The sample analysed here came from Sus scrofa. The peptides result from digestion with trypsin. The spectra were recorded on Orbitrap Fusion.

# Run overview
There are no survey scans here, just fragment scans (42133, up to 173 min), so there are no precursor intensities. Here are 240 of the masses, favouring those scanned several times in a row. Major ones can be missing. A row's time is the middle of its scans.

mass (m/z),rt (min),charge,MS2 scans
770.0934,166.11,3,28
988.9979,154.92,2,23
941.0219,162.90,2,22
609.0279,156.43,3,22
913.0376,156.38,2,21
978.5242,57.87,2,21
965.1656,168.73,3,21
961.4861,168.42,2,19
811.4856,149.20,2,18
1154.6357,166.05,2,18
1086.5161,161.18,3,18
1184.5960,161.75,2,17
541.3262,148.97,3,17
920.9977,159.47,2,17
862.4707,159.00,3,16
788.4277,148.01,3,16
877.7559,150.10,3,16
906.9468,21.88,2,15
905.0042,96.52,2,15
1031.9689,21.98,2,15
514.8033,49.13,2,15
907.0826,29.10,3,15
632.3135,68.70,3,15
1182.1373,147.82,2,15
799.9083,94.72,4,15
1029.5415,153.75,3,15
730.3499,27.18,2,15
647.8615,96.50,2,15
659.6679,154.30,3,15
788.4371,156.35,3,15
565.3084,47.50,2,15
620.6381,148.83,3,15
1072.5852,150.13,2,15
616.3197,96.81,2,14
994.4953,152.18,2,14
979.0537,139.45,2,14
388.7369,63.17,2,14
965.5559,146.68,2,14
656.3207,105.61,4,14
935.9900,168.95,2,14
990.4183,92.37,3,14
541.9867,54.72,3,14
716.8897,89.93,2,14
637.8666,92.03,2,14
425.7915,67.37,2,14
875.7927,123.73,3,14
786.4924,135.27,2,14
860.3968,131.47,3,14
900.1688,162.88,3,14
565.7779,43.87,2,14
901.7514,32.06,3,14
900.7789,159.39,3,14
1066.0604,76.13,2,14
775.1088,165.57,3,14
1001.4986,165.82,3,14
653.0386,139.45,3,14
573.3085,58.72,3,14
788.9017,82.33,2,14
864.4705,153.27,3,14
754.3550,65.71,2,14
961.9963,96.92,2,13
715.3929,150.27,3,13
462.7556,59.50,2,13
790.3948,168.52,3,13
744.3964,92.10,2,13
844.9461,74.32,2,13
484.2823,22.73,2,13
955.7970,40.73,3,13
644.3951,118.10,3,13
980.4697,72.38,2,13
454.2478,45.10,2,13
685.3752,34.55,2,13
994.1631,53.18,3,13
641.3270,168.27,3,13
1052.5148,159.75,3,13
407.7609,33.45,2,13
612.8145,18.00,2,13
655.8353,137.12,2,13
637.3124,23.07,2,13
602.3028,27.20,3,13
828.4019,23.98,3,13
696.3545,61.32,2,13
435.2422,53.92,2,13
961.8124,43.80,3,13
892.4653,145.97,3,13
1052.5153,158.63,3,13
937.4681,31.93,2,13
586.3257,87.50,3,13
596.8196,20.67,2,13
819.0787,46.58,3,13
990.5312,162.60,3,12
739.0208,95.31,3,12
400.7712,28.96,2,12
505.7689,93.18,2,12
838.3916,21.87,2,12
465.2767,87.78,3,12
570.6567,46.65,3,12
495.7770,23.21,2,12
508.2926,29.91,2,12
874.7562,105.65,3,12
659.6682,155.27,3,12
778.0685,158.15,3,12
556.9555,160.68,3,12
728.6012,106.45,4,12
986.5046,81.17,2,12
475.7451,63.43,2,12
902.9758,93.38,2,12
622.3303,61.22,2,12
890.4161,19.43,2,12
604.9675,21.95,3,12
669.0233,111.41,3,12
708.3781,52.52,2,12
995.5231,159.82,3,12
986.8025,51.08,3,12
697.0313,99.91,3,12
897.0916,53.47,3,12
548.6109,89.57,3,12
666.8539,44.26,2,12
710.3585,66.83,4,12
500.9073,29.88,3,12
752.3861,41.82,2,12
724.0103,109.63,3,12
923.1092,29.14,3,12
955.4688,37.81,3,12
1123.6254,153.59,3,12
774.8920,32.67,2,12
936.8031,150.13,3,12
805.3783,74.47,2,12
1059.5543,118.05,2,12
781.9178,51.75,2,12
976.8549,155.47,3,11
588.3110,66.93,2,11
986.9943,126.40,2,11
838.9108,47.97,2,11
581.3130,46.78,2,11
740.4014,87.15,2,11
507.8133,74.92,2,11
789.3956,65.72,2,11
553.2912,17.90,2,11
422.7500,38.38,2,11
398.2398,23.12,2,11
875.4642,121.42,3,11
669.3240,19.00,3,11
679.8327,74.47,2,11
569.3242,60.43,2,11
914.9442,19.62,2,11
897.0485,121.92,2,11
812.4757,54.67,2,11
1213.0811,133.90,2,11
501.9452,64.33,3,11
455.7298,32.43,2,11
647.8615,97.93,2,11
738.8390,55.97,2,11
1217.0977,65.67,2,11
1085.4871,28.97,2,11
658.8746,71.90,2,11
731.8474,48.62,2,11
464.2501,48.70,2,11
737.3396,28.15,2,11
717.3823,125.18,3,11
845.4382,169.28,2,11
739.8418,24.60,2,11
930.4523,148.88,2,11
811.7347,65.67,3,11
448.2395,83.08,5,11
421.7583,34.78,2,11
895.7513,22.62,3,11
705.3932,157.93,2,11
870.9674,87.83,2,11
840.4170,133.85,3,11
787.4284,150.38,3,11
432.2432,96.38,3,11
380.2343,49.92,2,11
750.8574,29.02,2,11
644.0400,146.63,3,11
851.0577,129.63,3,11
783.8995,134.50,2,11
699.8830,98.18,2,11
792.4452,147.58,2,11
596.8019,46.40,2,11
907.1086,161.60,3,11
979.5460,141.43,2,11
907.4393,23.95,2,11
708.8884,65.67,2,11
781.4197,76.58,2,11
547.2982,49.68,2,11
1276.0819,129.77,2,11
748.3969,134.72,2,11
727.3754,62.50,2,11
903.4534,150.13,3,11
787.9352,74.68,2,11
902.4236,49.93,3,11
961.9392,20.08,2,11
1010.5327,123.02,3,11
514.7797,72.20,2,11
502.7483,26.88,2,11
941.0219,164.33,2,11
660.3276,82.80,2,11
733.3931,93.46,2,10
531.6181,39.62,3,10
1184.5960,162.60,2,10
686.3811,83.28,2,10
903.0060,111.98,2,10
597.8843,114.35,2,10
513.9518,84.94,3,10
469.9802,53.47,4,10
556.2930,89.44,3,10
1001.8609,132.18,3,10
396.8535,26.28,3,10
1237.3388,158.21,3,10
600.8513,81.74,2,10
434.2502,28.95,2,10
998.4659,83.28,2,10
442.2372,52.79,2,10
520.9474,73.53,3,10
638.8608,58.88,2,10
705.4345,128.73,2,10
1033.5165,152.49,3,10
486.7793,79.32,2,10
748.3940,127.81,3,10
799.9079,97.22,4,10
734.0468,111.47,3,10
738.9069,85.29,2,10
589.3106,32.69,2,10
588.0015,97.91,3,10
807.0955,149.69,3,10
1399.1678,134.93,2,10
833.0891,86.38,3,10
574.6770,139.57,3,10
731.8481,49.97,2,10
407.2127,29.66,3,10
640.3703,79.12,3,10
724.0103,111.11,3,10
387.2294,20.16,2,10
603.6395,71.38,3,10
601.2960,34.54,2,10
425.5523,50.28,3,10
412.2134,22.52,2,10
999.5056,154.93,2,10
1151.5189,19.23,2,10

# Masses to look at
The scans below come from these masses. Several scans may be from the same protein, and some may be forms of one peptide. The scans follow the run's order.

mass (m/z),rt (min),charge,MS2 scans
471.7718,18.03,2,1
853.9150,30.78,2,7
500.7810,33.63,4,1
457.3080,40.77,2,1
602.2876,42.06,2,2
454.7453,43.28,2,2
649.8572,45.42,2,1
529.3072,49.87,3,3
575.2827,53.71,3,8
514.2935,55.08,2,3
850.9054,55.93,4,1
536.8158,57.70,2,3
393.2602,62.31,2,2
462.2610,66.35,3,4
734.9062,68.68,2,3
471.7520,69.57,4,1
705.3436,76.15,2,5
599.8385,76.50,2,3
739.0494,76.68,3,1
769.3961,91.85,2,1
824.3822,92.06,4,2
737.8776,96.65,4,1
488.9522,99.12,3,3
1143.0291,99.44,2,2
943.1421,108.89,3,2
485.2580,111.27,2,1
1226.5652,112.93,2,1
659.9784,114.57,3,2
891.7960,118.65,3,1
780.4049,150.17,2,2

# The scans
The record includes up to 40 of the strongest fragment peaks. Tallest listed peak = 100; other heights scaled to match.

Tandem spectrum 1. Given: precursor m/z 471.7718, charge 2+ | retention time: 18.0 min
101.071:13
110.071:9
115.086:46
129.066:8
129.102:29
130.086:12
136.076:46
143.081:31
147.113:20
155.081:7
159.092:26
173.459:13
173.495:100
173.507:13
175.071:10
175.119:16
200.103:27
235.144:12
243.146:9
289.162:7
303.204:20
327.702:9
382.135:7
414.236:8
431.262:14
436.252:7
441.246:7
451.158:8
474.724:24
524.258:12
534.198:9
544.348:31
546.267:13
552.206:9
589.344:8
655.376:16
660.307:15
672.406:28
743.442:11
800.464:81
Labelled peaks: {"800.464": "y8", "115.086": "a2", "143.081": "b2", "544.348": "y5", "129.102": "y1-H2O", "672.406": "y6", "200.103": "b3", "147.113": "y1", "303.204": "y3", "655.376": "y6-NH3", "431.262": "y4", "101.071": "immonium Q", "130.086": "y1-NH3", "743.442": "y7", "129.066": "int(AG)", "414.236": "y4-NH3", "436.252": "y9^2+", "441.246": "int(AQIQ)"}
Best candidate: AAGAQIQGVK
Confidence: firm
Source protein: NAD(P) transhydrogenase, mitochondrial (NNT, A0A8D0XT88)

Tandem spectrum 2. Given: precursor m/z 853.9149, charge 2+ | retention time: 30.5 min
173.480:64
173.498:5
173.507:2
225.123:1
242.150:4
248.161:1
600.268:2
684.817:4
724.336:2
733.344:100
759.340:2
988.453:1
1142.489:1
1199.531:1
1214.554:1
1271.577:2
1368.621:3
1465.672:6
Labelled peaks: {"733.344": "y14^2+", "1465.672": "y14", "684.817": "y13^2+", "242.150": "b2", "1368.621": "y13", "724.336": "y14-H2O^2+", "1271.577": "y12", "1214.554": "y11", "248.161": "y2", "225.123": "b2-NH3", "988.453": "y9"}
Best candidate: LQPPGPETSSYSSQTK
Confidence: good
Source protein: Myotilin (MYOT, A0A8D1LJR6)

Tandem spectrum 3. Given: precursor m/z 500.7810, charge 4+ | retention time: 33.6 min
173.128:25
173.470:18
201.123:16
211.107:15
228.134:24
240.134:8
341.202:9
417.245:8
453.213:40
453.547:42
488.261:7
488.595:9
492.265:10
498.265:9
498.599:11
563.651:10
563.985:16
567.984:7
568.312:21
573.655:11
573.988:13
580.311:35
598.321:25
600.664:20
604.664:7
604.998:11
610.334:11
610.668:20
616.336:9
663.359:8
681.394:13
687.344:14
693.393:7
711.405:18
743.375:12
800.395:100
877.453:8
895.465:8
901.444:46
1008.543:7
Labelled peaks: no ion series assigned
Best candidate: unidentified

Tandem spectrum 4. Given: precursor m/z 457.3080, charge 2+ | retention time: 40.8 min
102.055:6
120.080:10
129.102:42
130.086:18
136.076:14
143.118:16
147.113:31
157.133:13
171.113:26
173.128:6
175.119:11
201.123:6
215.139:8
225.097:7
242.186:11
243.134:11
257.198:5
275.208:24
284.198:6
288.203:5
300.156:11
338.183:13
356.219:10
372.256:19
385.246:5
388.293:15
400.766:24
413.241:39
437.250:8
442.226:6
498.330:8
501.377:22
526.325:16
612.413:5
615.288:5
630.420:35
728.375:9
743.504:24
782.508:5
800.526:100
Labelled peaks: {"800.526": "y7", "129.102": "y1-H2O", "413.241": "b4", "630.420": "y5", "147.113": "y1", "171.113": "b2", "400.766": "y7^2+", "743.504": "y6", "275.208": "y2", "501.377": "y4", "372.256": "y6^2+", "130.086": "y1-NH3", "526.325": "b5", "143.118": "a2", "388.293": "y3", "242.186": "int(IK)", "243.134": "int(LE)", "300.156": "int(GLE)", "356.219": "int(LEI)", "498.330": "a5", "215.139": "int(LE-CO)", "102.055": "immonium E", "284.198": "b3", "385.246": "a4", "612.413": "y5-H2O", "257.198": "y2-H2O", "782.508": "y7-H2O"}
Best candidate: IGLEIIKK
Confidence: firm
Source protein: 60 kDa heat shock protein, mitochondrial (F1SMZ7)

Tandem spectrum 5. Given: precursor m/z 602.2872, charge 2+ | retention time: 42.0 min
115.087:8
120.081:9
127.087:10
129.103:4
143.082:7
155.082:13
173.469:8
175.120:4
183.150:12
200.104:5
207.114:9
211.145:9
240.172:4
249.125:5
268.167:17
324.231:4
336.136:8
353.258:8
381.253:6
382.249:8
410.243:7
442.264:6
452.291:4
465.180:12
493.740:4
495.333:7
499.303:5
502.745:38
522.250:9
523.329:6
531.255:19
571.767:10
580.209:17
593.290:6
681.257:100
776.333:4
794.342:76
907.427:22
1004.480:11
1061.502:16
Labelled peaks: {"681.257": "y5", "794.342": "y6", "502.745": "y8^2+", "907.427": "y7", "531.255": "y9^2+", "580.209": "y4", "268.167": "int(GPL)", "1061.502": "y9", "155.082": "int(GP)", "183.150": "int(PL-CO)", "465.180": "y3", "1004.480": "y8", "127.087": "int(GP-CO)", "522.250": "y9-H2O^2+", "211.145": "int(PL)", "336.136": "y2", "115.087": "a2", "382.249": "a5", "410.243": "b5", "495.333": "a6", "143.082": "b2", "381.253": "int(GPLL)", "523.329": "b6", "593.290": "parent-H2O^2+", "200.104": "b3", "493.740": "y8-H2O^2+", "175.120": "y1", "776.333": "y6-H2O", "324.231": "int(PLL)"}
Best candidate: AAGPLLTDEC[+58.0055]R
Confidence: firm
Source protein: O-acetyl-ADP-ribose deacetylase MACROD1 (A0A480L5M1)

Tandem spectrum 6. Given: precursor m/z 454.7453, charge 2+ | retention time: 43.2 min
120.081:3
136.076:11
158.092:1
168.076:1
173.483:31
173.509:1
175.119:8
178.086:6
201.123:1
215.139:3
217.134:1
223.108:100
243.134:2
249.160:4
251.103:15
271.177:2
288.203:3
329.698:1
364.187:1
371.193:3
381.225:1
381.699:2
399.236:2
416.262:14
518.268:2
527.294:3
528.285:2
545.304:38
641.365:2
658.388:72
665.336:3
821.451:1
Labelled peaks: {"223.108": "a2", "658.388": "y5", "545.304": "y4", "251.103": "b2", "416.262": "y3", "136.076": "immonium Y", "175.119": "y1", "288.203": "y2", "527.294": "y4-H2O", "215.139": "int(LE-CO)", "371.193": "int(LEQ)", "243.134": "int(LE)", "271.177": "y2-NH3", "399.236": "y3-NH3", "641.365": "y5-NH3", "821.451": "y6", "158.092": "y1-NH3", "329.698": "y5^2+", "364.187": "b3"}
Best candidate: SYLEQLR
Confidence: firm
Source protein: Tripartite motif-containing protein 72 (MG53, A0A1W6R2B4)

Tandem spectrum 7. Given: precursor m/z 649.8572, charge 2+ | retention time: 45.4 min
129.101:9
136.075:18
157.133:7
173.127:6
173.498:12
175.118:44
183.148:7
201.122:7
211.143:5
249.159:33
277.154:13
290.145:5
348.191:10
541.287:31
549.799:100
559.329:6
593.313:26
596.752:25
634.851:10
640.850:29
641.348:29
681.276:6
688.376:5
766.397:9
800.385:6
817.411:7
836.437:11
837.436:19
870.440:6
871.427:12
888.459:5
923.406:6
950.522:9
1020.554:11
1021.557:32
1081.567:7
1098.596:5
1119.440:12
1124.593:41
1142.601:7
Labelled peaks: {"549.799": "y9^2+", "175.118": "y1", "1124.593": "b10", "541.287": "y9-NH3^2+", "641.348": "parent-NH3^2+", "640.850": "parent-H2O^2+", "593.313": "y10^2+", "871.427": "y7-NH3", "201.122": "b2", "1081.567": "y9-NH3", "183.148": "int(PL-CO)", "817.411": "y6", "173.127": "a2", "800.385": "y6-NH3", "559.329": "y4", "870.440": "y7-H2O", "1098.596": "y9", "888.459": "y7", "211.143": "int(PL)", "688.376": "y5", "290.145": "y2"}
Best candidate: LSPLAEELRDR
Confidence: firm
Source protein: Apolipoprotein A-I (APOA1, P18648)

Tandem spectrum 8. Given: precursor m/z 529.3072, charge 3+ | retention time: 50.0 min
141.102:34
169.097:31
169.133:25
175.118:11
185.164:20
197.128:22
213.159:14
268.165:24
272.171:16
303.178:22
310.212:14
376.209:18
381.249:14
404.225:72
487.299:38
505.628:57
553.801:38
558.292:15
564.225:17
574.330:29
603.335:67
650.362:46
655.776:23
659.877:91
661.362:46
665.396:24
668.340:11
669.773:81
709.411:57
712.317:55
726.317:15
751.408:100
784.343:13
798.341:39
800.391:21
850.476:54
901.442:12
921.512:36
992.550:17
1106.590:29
Labelled peaks: {"751.408": "y6", "659.877": "y12^2+", "603.335": "y11^2+", "709.411": "y13^2+", "505.628": "y14^3+", "850.476": "y7", "650.362": "y5", "487.299": "y4", "553.801": "y10^2+", "921.512": "y8", "141.102": "a2", "169.097": "b2", "1106.590": "y10", "169.133": "int(PV-CO)", "665.396": "b7", "268.165": "b3", "197.128": "int(PV)", "185.164": "int(VL-CO)", "376.209": "y6^2+", "992.550": "y9", "272.171": "y2", "381.249": "b4", "213.159": "int(VL)", "310.212": "int(PVL)", "175.118": "y1"}
Best candidate: APVLVNAAVTYSKPR
Confidence: firm
Source protein: ATP synthase F(0) complex subunit g, mitochondrial (ATP5MG, A0A287A725)

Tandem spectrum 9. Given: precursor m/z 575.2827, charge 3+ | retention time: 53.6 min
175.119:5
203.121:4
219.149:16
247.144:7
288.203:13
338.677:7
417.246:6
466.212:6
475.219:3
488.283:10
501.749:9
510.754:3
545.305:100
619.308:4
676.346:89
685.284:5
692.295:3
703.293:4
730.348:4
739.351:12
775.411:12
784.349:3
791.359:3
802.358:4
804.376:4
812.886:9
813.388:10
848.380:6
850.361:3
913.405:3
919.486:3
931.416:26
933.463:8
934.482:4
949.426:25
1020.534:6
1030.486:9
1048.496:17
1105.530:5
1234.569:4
Labelled peaks: no ion series assigned
Best candidate: no peptide assigned

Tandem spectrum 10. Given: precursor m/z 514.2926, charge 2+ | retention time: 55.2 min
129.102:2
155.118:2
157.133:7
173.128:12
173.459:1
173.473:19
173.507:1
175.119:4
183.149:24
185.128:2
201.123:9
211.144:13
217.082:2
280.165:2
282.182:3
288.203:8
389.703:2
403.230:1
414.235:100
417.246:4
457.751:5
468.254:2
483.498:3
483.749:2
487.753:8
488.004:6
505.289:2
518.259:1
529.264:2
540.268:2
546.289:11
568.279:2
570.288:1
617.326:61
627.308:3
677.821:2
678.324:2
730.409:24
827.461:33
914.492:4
Relative to scan 7, this peptide measures about 271.13 Da lighter. The peaks in common include that scan's b2 and y1. Moved by the same mass: that scan's y4 to 288.203 (y2 here), y5 to 417.246 (y3 here), y6 to 546.289 (y4 here), y7 to 617.326 (y5 here), y9 to 827.461 (y7 here).
Labelled peaks: {"414.235": "y7^2+", "617.326": "y5", "827.461": "y7", "730.409": "y6", "183.149": "int(PL-CO)", "211.144": "int(PL)", "173.128": "a2", "546.289": "y4", "201.123": "b2", "288.203": "y2", "157.133": "int(LA-CO)", "457.751": "y8^2+", "417.246": "y3", "914.492": "y8", "175.119": "y1", "282.182": "int(PLA)", "540.268": "int(PLAEE)", "505.289": "parent-H2O^2+", "529.264": "y4-NH3", "280.165": "b3-H2O", "185.128": "int(LA)"}
Best candidate: LSPLAEELR
Confidence: firm
Source protein: Apolipoprotein A-I (APOA1, P18648)

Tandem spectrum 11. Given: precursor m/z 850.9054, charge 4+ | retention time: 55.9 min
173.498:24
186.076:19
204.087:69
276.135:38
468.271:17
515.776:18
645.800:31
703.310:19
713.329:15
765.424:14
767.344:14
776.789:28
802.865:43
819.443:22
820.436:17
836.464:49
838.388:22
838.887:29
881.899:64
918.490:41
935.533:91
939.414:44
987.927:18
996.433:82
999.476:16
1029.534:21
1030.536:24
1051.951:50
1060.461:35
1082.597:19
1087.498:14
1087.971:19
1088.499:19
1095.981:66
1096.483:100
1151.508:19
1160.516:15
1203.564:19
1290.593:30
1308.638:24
Labelled peaks: {"1096.483": "y20^2+ 13C", "935.533": "b10", "996.433": "y18^2+", "1095.981": "y20^2+", "881.899": "y16^2+", "1051.951": "y19-NH3^2+", "836.464": "b9", "939.414": "y17^2+", "802.865": "y14^2+", "276.135": "int(FQ)", "1060.461": "y19^2+", "645.800": "y11^2+", "1290.593": "y11", "838.887": "y15^2+ 13C", "838.388": "y15^2+", "819.443": "b9-NH3", "1082.597": "b11", "1088.499": "y9-H2O", "703.310": "y12^2+", "1203.564": "y10", "1151.508": "y21-NH3^2+", "987.927": "y18-NH3^2+", "713.329": "y6", "767.344": "y13^2+", "765.424": "b8"}
Best candidate: LLGPQNAAAVFQAQNDSAAQDSPQQHNSEHAR
Confidence: firm
Source protein: Myotilin (MYOT, A0A8D1LJR6)

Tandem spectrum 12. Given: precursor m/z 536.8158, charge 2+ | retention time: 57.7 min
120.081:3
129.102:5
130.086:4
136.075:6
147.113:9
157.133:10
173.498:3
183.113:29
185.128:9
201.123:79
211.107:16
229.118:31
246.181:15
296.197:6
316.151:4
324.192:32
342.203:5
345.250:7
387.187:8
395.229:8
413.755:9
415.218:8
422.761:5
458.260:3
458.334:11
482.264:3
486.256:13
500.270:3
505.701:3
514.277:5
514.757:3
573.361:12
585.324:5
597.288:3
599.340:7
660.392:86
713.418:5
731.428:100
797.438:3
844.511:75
Labelled peaks: {"731.428": "y7", "660.392": "y6", "201.123": "a2", "844.511": "y8", "324.192": "b3-H2O", "229.118": "b2", "211.107": "b2-H2O", "246.181": "y2", "573.361": "y5", "458.334": "y4", "157.133": "int(LA-CO)", "413.755": "y8-H2O^2+", "185.128": "int(LA)", "147.113": "y1", "395.229": "b4-H2O", "387.187": "int(LASD)", "415.218": "int(SDLV)", "345.250": "y3", "422.761": "y8^2+", "713.418": "y7-H2O", "129.102": "y1-H2O", "342.203": "b3", "316.151": "int(SDL)", "130.086": "y1-NH3", "597.288": "b6-H2O", "500.270": "b5", "482.264": "b5-H2O"}
Best candidate: EVLASDLVVK
Confidence: firm
Source protein: NAD(P) transhydrogenase, mitochondrial (NNT, A0A8D0XT88)

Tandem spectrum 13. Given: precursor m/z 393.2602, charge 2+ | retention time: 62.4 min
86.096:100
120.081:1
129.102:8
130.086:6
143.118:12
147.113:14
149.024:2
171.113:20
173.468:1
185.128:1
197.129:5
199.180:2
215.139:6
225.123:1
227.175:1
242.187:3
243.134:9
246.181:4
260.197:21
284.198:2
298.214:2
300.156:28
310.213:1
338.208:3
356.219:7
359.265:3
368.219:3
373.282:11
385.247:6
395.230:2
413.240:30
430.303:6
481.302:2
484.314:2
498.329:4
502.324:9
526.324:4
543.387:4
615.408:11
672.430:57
Relative to scan 4, the neutral mass is about 128.10 Da lighter. Shared peaks include scan 4's b2, b3, b4, b5 and y1. Moved by the same mass: that scan's y3 to 260.197 (y2 here), y4 to 373.282 (y3 here), y5 to 502.324 (y4 here), y6 to 615.408 (y5 here), y7 to 672.430 (y6 here).
Labelled peaks: {"86.096": "immonium L/I", "672.430": "y6", "413.240": "b4", "300.156": "int(GLE)", "260.197": "y2", "171.113": "b2", "147.113": "y1", "143.118": "a2", "373.282": "y3", "615.408": "y5", "243.134": "int(LE)", "502.324": "y4", "129.102": "y1-H2O", "356.219": "int(LEI)", "215.139": "int(LE-CO)", "385.247": "a4", "130.086": "y1-NH3", "526.324": "b5", "498.329": "a5", "338.208": "int(LEI-H2O)", "242.187": "y2-H2O", "199.180": "int(II-CO)", "395.230": "b4-H2O", "484.314": "y4-H2O", "284.198": "b3", "227.175": "int(II)", "225.123": "int(LE-H2O)"}
Best candidate: IGLEIIK
Confidence: firm
Source protein: 60 kDa heat shock protein, mitochondrial (F1SMZ7)

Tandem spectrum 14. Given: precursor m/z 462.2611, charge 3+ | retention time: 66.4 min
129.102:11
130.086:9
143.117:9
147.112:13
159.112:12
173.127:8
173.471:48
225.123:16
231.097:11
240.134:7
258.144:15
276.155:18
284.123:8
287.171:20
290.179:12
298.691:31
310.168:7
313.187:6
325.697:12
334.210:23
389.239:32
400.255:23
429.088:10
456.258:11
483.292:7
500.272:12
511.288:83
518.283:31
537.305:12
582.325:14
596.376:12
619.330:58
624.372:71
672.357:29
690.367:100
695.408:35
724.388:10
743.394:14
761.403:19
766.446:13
Labelled peaks: no ion series assigned
Best candidate: not identified

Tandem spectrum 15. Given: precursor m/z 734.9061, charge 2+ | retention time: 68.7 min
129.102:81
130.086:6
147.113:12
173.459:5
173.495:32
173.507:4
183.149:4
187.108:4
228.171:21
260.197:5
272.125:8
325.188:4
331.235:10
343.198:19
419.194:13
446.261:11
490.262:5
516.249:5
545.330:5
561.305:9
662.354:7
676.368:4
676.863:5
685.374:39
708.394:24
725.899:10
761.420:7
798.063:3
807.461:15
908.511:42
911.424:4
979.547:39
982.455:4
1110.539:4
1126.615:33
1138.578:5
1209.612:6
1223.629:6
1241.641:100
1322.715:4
Labelled peaks: {"1241.641": "y11", "129.102": "y1-H2O", "908.511": "y8", "979.547": "y9", "685.374": "y12^2+", "1126.615": "y10", "708.394": "y6", "228.171": "b2", "343.198": "b3", "807.461": "y7", "147.113": "y1", "446.261": "y4", "725.899": "parent-H2O^2+", "331.235": "y3", "561.305": "b5", "761.420": "b7", "662.354": "b6", "130.086": "y1-NH3", "1209.612": "b11", "1223.629": "y11-H2O", "545.330": "y5", "260.197": "y2", "676.863": "y12-NH3^2+", "1138.578": "b10", "490.262": "b4", "325.188": "b3-H2O", "676.368": "y12-H2O^2+"}
Best candidate: VKDFATVYVDAIK
Confidence: firm
Source protein: Apolipoprotein A-I (APOA1, P18648)

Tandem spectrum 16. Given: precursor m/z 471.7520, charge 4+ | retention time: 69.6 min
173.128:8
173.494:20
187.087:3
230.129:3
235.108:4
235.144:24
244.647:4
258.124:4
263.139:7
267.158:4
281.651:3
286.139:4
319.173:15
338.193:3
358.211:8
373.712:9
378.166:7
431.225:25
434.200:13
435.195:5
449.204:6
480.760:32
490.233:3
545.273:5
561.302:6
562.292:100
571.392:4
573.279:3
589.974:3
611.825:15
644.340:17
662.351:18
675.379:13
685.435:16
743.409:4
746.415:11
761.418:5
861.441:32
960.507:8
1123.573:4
Relative to scan 15, the neutral mass is about 415.18 Da heavier. The peaks in common include that scan's b5, b6 and b7. Shifted by that mass: scan 15's y1 to 562.292 (y5 here), y2 to 675.379 (y6 here), y3 to 746.415 (y7 here), y4 to 861.441 (y8 here), y5 to 960.507 (y9 here).
Labelled peaks: {"562.292": "y5", "861.441": "y8", "480.760": "y9^2+", "431.225": "y8^2+", "235.144": "int(VY-CO)", "662.351": "b6", "644.340": "b6-H2O", "611.825": "y11^2+", "319.173": "y3", "434.200": "y4", "675.379": "y6", "746.415": "y7", "373.712": "y7^2+", "960.507": "y9", "263.139": "int(VY)", "378.166": "int(YVD)", "449.204": "int(YVDA)", "561.302": "b5", "761.418": "b7", "545.273": "y5-NH3", "743.409": "b7-H2O", "1123.573": "y10", "286.139": "int(VDA)", "338.193": "y6^2+", "281.651": "y5^2+"}
Best candidate: VKDFATVYVDAIKDSGR
Confidence: firm
Source protein: Apolipoprotein A-I (APOA1, P18648)

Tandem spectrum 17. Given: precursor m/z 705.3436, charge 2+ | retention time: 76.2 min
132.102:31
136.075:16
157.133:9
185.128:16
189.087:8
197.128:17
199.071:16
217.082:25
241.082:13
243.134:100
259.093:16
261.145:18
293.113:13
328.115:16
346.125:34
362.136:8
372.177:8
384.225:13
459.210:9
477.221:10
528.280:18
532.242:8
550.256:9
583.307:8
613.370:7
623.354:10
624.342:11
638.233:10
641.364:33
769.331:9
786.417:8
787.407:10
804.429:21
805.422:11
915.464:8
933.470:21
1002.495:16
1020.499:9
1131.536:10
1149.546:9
Labelled peaks: {"243.134": "y2-H2O", "346.125": "int(ESE)", "641.364": "b7", "132.102": "y1", "217.082": "int(ES)", "933.470": "b9", "804.429": "b8", "528.280": "b6", "261.145": "y2", "199.071": "int(ES-H2O)", "259.093": "int(EE)", "1002.495": "b10-H2O", "185.128": "b2", "136.075": "immonium Y", "328.115": "int(ESE-H2O)", "293.113": "int(YE)", "241.082": "int(EE-H2O)", "384.225": "b4", "624.342": "b7-NH3", "1131.536": "b11-H2O", "787.407": "b8-NH3", "477.221": "y4", "623.354": "b7-H2O", "157.133": "a2", "769.331": "y6", "459.210": "y4-H2O", "1020.499": "b10", "1149.546": "b11", "189.087": "int(ES-CO)", "372.177": "y3-H2O", "915.464": "b9-H2O", "786.417": "b8-H2O", "613.370": "a7"}
Best candidate: LAAQSGLYESEEL
Confidence: firm
Source protein: Myotilin (MYOT, A0A8D1LJR6)

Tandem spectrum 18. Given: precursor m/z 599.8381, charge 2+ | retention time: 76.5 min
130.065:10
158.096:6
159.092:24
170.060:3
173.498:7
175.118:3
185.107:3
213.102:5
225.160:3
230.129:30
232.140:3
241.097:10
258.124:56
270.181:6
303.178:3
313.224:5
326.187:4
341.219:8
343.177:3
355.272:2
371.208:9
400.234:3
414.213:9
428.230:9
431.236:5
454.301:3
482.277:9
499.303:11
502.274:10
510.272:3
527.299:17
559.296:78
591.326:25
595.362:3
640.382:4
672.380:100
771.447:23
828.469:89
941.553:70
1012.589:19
Labelled peaks: {"672.380": "y7", "828.469": "y9", "559.296": "y6", "941.553": "y10", "258.124": "b2", "230.129": "a2", "591.326": "parent-NH3^2+", "159.092": "immonium W", "771.447": "y8", "1012.589": "y11", "527.299": "b5", "499.303": "a5", "502.274": "y5", "371.208": "b3", "414.213": "y4-NH3", "428.230": "b4", "341.219": "int(ALGV)", "270.181": "int(LGV)", "431.236": "y4", "640.382": "b6", "303.178": "y3", "175.118": "y1", "232.140": "y2", "400.234": "a4"}
Best candidate: WALGVIGAQAGR
Confidence: firm
Source protein: Tripartite motif-containing protein 72 (MG53, A0A1W6R2B4)

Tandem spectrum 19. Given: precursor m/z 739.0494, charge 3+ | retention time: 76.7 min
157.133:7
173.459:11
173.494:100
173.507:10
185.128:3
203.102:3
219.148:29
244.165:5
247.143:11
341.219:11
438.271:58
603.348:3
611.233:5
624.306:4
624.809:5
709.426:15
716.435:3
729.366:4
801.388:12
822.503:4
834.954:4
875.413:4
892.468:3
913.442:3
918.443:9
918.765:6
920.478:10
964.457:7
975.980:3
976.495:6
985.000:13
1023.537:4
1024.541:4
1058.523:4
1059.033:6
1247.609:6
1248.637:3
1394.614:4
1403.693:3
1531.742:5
Labelled peaks: {"438.271": "y4", "219.148": "a2", "709.426": "y7", "985.000": "y18^2+", "247.143": "b2", "341.219": "y3", "920.478": "y17^2+", "157.133": "int(AI-CO)", "1059.033": "y19^2+ 13C", "976.495": "y18-NH3^2+", "244.165": "y2", "822.503": "y8", "1058.523": "y19^2+", "185.128": "int(AI)"}
Best candidate: VFEGDSVKLEC[+58.0055]QISAIPPPK
Confidence: good
Source protein: Myotilin (MYOT, A0A8D1LJR6)

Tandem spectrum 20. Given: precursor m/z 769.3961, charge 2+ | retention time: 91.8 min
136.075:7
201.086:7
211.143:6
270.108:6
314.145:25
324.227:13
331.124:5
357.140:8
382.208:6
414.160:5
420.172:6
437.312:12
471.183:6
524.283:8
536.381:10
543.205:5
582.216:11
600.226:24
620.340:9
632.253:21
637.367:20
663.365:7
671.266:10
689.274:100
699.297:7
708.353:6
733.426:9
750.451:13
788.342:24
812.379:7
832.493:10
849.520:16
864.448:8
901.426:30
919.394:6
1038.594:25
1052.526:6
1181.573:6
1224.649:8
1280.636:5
Labelled peaks: {"689.274": "y8", "901.426": "y10", "314.145": "b3", "788.342": "y9", "632.253": "y7", "637.367": "b6", "849.520": "b8", "324.227": "int(PLL)", "750.451": "b7", "437.312": "int(PLLL)", "671.266": "y8-H2O", "536.381": "int(PLLLV)", "832.493": "b8-NH3", "620.340": "b6-NH3", "733.426": "b7-NH3", "1224.649": "y13", "524.283": "b5", "357.140": "int(GPDS)", "201.086": "y2-H2O", "211.143": "int(PL)", "270.108": "int(GPD)", "420.172": "y5", "331.124": "int(SGGE)", "543.205": "int(PDSGGE)", "414.160": "int(PDSGG)"}
Best candidate: NAQPLLLVGPDSGGEA
Confidence: good
Source protein: Tripartite motif-containing protein 72 (MG53, A0A1W6R2B4)

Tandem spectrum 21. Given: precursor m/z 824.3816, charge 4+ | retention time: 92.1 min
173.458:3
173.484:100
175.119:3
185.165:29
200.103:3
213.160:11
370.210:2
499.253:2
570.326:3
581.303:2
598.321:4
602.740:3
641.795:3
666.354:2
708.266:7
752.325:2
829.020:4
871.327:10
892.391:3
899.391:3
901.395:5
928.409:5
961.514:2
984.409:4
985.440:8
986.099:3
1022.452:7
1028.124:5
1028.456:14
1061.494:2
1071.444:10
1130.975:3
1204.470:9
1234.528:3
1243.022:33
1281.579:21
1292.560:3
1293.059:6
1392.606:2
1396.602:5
Labelled peaks: {"1243.022": "y20^2+", "185.165": "a2", "1281.579": "y10", "1028.456": "y26^3+ 13C", "213.160": "b2", "871.327": "y6", "1071.444": "y8", "708.266": "y5", "1293.059": "y21^2+ 13C", "1396.602": "y11", "1028.124": "y26^3+", "928.409": "y23^3+", "829.020": "y20^3+", "984.409": "y7", "1292.560": "y21^2+", "200.103": "int(AQ)", "175.119": "y1", "370.210": "int(GLAQ)"}
Best candidate: LVEGLAQVPQGHC[+58.0055]EEHLDPLSIYC[+58.0055]EQDR
Confidence: good
Source protein: Tripartite motif-containing protein 72 (MG53, A0A1W6R2B4)

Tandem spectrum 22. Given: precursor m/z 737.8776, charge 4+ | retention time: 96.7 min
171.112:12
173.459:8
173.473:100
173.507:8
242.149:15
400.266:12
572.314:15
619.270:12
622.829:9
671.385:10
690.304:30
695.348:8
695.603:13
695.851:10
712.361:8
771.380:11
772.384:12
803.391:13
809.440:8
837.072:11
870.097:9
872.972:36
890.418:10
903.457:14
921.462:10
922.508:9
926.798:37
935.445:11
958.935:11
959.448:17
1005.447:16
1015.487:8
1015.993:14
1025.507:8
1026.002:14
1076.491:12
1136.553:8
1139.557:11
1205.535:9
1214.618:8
Labelled peaks: {"926.798": "y24^3+", "572.314": "y5", "242.149": "b3", "1026.002": "b18^2+ 13C", "1015.993": "y17^2+ 13C", "803.391": "y20^3+", "695.603": "y24^4+ 13C", "171.112": "b2", "400.266": "y3", "958.935": "y16^2+", "1139.557": "b20^2+", "837.072": "y21^3+", "671.385": "y6", "695.851": "y24^4+ 13C2", "870.097": "y22^3+", "695.348": "y24^4+", "1214.618": "y10", "1015.487": "y17^2+", "1025.507": "b18^2+"}
Best candidate: AVAVVTHQLLSEGEHYWEVEVGDKPR
Confidence: good
Source protein: Tripartite motif-containing protein 72 (MG53, A0A1W6R2B4)

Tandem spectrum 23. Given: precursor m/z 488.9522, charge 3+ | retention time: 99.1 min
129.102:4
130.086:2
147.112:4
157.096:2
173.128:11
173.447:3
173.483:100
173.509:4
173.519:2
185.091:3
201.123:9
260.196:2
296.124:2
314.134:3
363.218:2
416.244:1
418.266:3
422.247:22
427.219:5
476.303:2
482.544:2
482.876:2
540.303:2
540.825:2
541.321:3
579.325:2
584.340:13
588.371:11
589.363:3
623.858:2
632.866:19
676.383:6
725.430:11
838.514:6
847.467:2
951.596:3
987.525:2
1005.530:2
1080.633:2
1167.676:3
Labelled peaks: {"422.247": "y12^3+", "632.866": "y12^2+", "584.340": "y11^2+", "725.430": "y7", "173.128": "a2", "588.371": "y6", "201.123": "b2", "838.514": "y8", "676.383": "y13^2+", "427.219": "int(PSEL)", "147.112": "y1", "129.102": "y1-H2O", "314.134": "int(PSE)", "951.596": "y9", "1167.676": "y11", "418.266": "y4", "130.086": "y1-NH3", "540.825": "y10^2+", "476.303": "y9^2+", "540.303": "int(PSELL)", "1080.633": "y10", "623.858": "y12-H2O^2+", "363.218": "y7^2+", "260.196": "y2", "296.124": "int(PSE-H2O)"}
Best candidate: ISPSELLHGIASLK
Confidence: firm
Source protein: Leukocyte surface antigen CD47 (CD47, Q9GKE8)

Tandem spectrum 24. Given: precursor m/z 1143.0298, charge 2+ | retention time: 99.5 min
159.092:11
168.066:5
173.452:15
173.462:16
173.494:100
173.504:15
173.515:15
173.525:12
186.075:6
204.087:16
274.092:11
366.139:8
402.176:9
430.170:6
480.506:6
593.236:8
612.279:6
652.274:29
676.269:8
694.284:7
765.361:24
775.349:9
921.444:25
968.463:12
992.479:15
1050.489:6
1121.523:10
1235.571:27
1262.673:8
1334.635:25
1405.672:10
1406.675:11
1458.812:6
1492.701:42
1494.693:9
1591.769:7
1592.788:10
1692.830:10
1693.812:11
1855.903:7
Labelled peaks: {"1492.701": "y14", "652.274": "y5", "1235.571": "y11", "1334.635": "y12", "921.444": "y8", "765.361": "y6", "992.479": "y9", "1406.675": "y13 13C", "159.092": "immonium W", "1121.523": "y10", "1692.830": "y16", "1405.672": "y13", "402.176": "a4", "775.349": "b7-H2O", "676.269": "b6-H2O", "593.236": "b5", "1591.769": "y15", "694.284": "b6", "1855.903": "y17", "430.170": "b4", "1050.489": "b10"}
Best candidate: DAGWYTVSAVNEAGVITC[+58.0055]NTR
Confidence: firm
Source protein: Myotilin (MYOT, A0A8D1LJR6)

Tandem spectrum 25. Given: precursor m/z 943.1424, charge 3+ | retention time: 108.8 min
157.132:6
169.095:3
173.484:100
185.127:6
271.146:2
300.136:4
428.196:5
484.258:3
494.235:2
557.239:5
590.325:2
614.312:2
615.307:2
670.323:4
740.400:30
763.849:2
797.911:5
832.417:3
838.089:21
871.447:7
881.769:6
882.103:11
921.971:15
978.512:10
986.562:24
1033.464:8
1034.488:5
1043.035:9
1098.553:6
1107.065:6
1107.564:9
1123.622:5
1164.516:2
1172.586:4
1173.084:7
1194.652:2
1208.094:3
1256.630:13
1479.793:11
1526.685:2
Labelled peaks: {"740.400": "y15^2+", "986.562": "y10", "838.089": "y24^3+", "921.971": "y18^2+", "1256.630": "y24^2+", "1479.793": "y15", "882.103": "y25^3+ 13C", "978.512": "y19^2+", "1107.564": "y21^2+ 13C", "1043.035": "y20^2+", "1173.084": "y22^2+ 13C", "871.447": "y17^2+", "1107.065": "y21^2+", "185.127": "b2", "1098.553": "y21-NH3^2+", "881.769": "y25^3+", "157.132": "a2", "1123.622": "y11", "797.911": "y16^2+", "557.239": "int(PAMQE)", "428.196": "int(PAMQ)", "670.323": "int(PAMQEL)", "1172.586": "y22^2+", "300.136": "int(MPA)", "169.095": "int(PA)", "484.258": "b5", "1208.094": "y23^2+", "1194.652": "y12", "494.235": "int(PSTAH)", "590.325": "y6"}
Best candidate: ALMPAMQELTFDPSTAHPSLVLSASGR
Confidence: firm
Source protein: Tripartite motif-containing protein 72 (MG53, A0A1W6R2B4)

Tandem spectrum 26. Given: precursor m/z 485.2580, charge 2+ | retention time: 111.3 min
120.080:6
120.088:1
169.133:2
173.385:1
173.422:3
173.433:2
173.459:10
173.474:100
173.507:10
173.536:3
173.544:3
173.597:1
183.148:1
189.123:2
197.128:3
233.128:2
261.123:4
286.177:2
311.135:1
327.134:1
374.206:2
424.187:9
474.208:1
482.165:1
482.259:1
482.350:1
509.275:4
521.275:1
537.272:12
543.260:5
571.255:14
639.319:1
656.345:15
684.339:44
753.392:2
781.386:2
Labelled peaks: {"684.339": "b5", "656.345": "a5", "571.255": "int(PYYF)", "537.272": "b4", "424.187": "int(PYY)", "120.080": "immonium F", "509.275": "a4", "286.177": "y3", "374.206": "b3", "753.392": "a6", "781.386": "b6", "189.123": "y2", "183.148": "a2"}
Best candidate: LPYYFPVA
Confidence: good
Source protein: a variant or close relative of O-acetyl-ADP-ribose deacetylase MACROD1 (A0A480L5M1)

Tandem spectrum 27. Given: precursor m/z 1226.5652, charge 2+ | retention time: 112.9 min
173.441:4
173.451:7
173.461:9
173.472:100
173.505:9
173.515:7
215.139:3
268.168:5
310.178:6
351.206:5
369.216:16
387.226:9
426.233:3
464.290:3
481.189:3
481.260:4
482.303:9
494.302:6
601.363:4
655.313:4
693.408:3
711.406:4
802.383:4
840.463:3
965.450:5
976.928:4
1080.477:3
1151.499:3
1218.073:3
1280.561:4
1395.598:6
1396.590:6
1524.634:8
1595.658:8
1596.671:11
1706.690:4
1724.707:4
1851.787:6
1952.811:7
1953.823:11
Labelled peaks: {"369.216": "b4-H2O", "1953.823": "y17 13C", "1596.671": "y13 13C", "482.303": "b5-H2O", "387.226": "b4", "1524.634": "y12", "1595.658": "y13", "1952.811": "y17", "494.302": "y4", "310.178": "y2", "1396.590": "y11 13C", "1851.787": "y16", "1395.598": "y11", "965.450": "y7", "268.168": "b3-H2O", "802.383": "y6", "1706.690": "y14-NH3", "711.406": "b8-H2O", "655.313": "y5", "601.363": "b6", "1280.561": "y10", "976.928": "y17^2+", "1080.477": "y8", "1151.499": "y9", "840.463": "b9-NH3", "1218.073": "parent-NH3^2+"}
Best candidate: ATLTITGAQAEDEADYFC[+58.0055]ALYK
Confidence: firm
Source protein: Ig-like domain-containing protein (A0A8D0NS20)

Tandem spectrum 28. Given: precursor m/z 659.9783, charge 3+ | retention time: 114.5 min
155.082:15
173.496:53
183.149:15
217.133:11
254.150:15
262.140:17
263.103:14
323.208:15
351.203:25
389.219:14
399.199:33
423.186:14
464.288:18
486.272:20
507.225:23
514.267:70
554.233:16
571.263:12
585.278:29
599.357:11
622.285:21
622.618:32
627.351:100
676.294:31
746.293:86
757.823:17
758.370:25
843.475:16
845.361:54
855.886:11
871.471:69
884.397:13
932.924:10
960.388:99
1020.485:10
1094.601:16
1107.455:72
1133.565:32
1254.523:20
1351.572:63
Labelled peaks: {"627.351": "b6", "960.388": "y7", "746.293": "y5", "1107.455": "y8", "514.267": "int(PGPVY)", "871.471": "b8", "1351.572": "y10", "845.361": "y6", "399.199": "y3", "622.618": "y15^3+ 13C", "1133.565": "b10", "676.294": "y10^2+", "585.278": "y4", "351.203": "int(PGPV)", "507.225": "int(PFFD)", "622.285": "y15^3+", "1254.523": "y9", "464.288": "b5", "757.823": "y11^2+", "262.140": "y2", "843.475": "a8", "554.233": "y8^2+", "254.150": "int(GPV)", "183.149": "a2", "155.082": "int(PG)", "423.186": "y6^2+", "263.103": "int(FD)", "884.397": "y14^2+", "599.357": "a6", "855.886": "y13^2+", "932.924": "y15^2+"}
Best candidate: LPGPVYPFFDVC[+58.0055]WHDK
Confidence: firm
Source protein: Tripartite motif-containing protein 72 (MG53, A0A1W6R2B4)

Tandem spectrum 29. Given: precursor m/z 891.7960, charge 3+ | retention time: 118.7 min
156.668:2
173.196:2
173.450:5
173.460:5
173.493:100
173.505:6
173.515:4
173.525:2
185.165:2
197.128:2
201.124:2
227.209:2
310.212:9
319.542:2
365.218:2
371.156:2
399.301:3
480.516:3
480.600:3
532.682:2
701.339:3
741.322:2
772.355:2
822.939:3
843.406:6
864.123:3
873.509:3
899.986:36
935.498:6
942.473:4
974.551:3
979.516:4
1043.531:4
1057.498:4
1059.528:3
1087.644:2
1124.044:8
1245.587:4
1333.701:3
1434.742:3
Labelled peaks: {"899.986": "y17^2+", "310.212": "b3-H2O", "1124.044": "y21^2+", "935.498": "y18^2+", "1043.531": "y20^2+", "822.939": "y15^2+", "1434.742": "y13", "873.509": "y8", "974.551": "y9", "1333.701": "y12", "1087.644": "y10", "197.128": "b2-H2O", "365.218": "int(PGPI)"}
Best candidate: LTLVC[+58.0055]ESAPGPITMDLTGDLEALKK
Confidence: good
Source protein: Rho GDP-dissociation inhibitor 2 (A0A8D1SBT4)

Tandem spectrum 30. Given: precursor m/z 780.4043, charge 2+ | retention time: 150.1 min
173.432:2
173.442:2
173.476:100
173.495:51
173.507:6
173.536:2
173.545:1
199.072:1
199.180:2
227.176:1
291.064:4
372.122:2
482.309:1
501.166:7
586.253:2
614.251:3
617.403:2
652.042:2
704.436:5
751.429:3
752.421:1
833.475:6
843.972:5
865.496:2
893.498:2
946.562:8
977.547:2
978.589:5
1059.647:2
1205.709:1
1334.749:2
Labelled peaks: {"946.562": "y8", "501.166": "b4", "833.475": "y7", "704.436": "y6", "614.251": "b5", "372.122": "b3", "617.403": "y5", "586.253": "a5", "1059.647": "y9"}
Best candidate: [-17.0265]-QVC[+58.0055]EIIESPLFLK
Confidence: good
Source protein: COP9 signalosome complex subunit 6 (COPS6, A7TX81)

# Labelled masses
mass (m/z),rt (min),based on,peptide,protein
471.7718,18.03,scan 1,AAGAQIQGVK,NNT
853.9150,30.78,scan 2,LQPPGPETSSYSSQTK,MYOT
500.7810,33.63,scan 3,unknown,-
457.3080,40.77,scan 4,IGLEIIKK,"60 kDa heat shock protein, mitochondrial (F1SMZ7)"
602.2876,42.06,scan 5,AAGPLLTDEC[+58.0055]R,O-acetyl-ADP-ribose deacetylase MACROD1 (A0A480L5M1)
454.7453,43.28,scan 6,SYLEQLR,MG53
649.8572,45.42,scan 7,LSPLAEELRDR,APOA1
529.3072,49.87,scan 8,APVLVNAAVTYSKPR,ATP5MG
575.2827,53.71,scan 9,unknown,-
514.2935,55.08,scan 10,LSPLAEELR,APOA1
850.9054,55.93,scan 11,LLGPQNAAAVFQAQNDSAAQDSPQQHNSEHAR,MYOT
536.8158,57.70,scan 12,EVLASDLVVK,NNT
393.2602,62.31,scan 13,IGLEIIK,"60 kDa heat shock protein, mitochondrial (F1SMZ7)"
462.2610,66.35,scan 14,unknown,-
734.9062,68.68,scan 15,VKDFATVYVDAIK,APOA1
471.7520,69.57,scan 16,VKDFATVYVDAIKDSGR,APOA1
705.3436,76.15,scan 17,LAAQSGLYESEEL,MYOT
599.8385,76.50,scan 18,WALGVIGAQAGR,MG53
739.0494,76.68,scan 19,VFEGDSVKLEC[+58.0055]QISAIPPPK,MYOT
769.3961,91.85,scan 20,NAQPLLLVGPDSGGEA,MG53
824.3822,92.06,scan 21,LVEGLAQVPQGHC[+58.0055]EEHLDPLSIYC[+58.0055]EQDR,MG53
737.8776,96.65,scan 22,AVAVVTHQLLSEGEHYWEVEVGDKPR,MG53
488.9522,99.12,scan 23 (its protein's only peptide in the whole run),ISPSELLHGIASLK,CD47 (rests on one peptide)
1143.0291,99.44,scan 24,DAGWYTVSAVNEAGVITC[+58.0055]NTR,MYOT
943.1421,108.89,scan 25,ALMPAMQELTFDPSTAHPSLVLSASGR,MG53
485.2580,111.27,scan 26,LPYYFPVA,a variant or close relative of O-acetyl-ADP-ribose deacetylase MACROD1 (A0A480L5M1)
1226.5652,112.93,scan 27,ATLTITGAQAEDEADYFC[+58.0055]ALYK,Ig-like domain-containing protein (A0A8D0NS20)
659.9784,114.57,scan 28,LPGPVYPFFDVC[+58.0055]WHDK,MG53
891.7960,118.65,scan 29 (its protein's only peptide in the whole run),LTLVC[+58.0055]ESAPGPITMDLTGDLEALKK,Rho GDP-dissociation inhibitor 2 (A0A8D1SBT4) (rests on one peptide)
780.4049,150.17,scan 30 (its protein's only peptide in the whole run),[-17.0265]-QVC[+58.0055]EIIESPLFLK,COPS6 (rests on one peptide)

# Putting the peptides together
- Scans 1 and 12: 2 peptides of NAD(P) transhydrogenase, mitochondrial (NNT, A0A8D0XT88). These scans cover residues 135-154 of its 1113 residues.
- Scans 2, 11, 17, 19 and 24: 5 peptides of Myotilin (MYOT, A0A8D1LJR6). These scans cover residues 158-173, 326-357, 498-517, 555-575 and 624-636 of its 636 residues.
- Scans 4 and 13: 2 peptides of 60 kDa heat shock protein, mitochondrial (F1SMZ7). These scans cover residues 463-470 of its 573 residues.
- Scans 5 and 26: 2 peptides of O-acetyl-ADP-ribose deacetylase MACROD1 (A0A480L5M1) or of its close relatives.
- Scans 6, 18, 20, 21, 22, 25 and 28: 7 peptides of Tripartite motif-containing protein 72 (MG53, A0A1W6R2B4). These scans cover residues 74-101, 214-220, 283-309, 331-368, 445-460 and 463-478 of its 478 residues.
- Scans 7, 10, 15 and 16: 4 peptides of Apolipoprotein A-I (APOA1, P18648). These scans cover residues 34-50 and 164-174 of its 265 residues.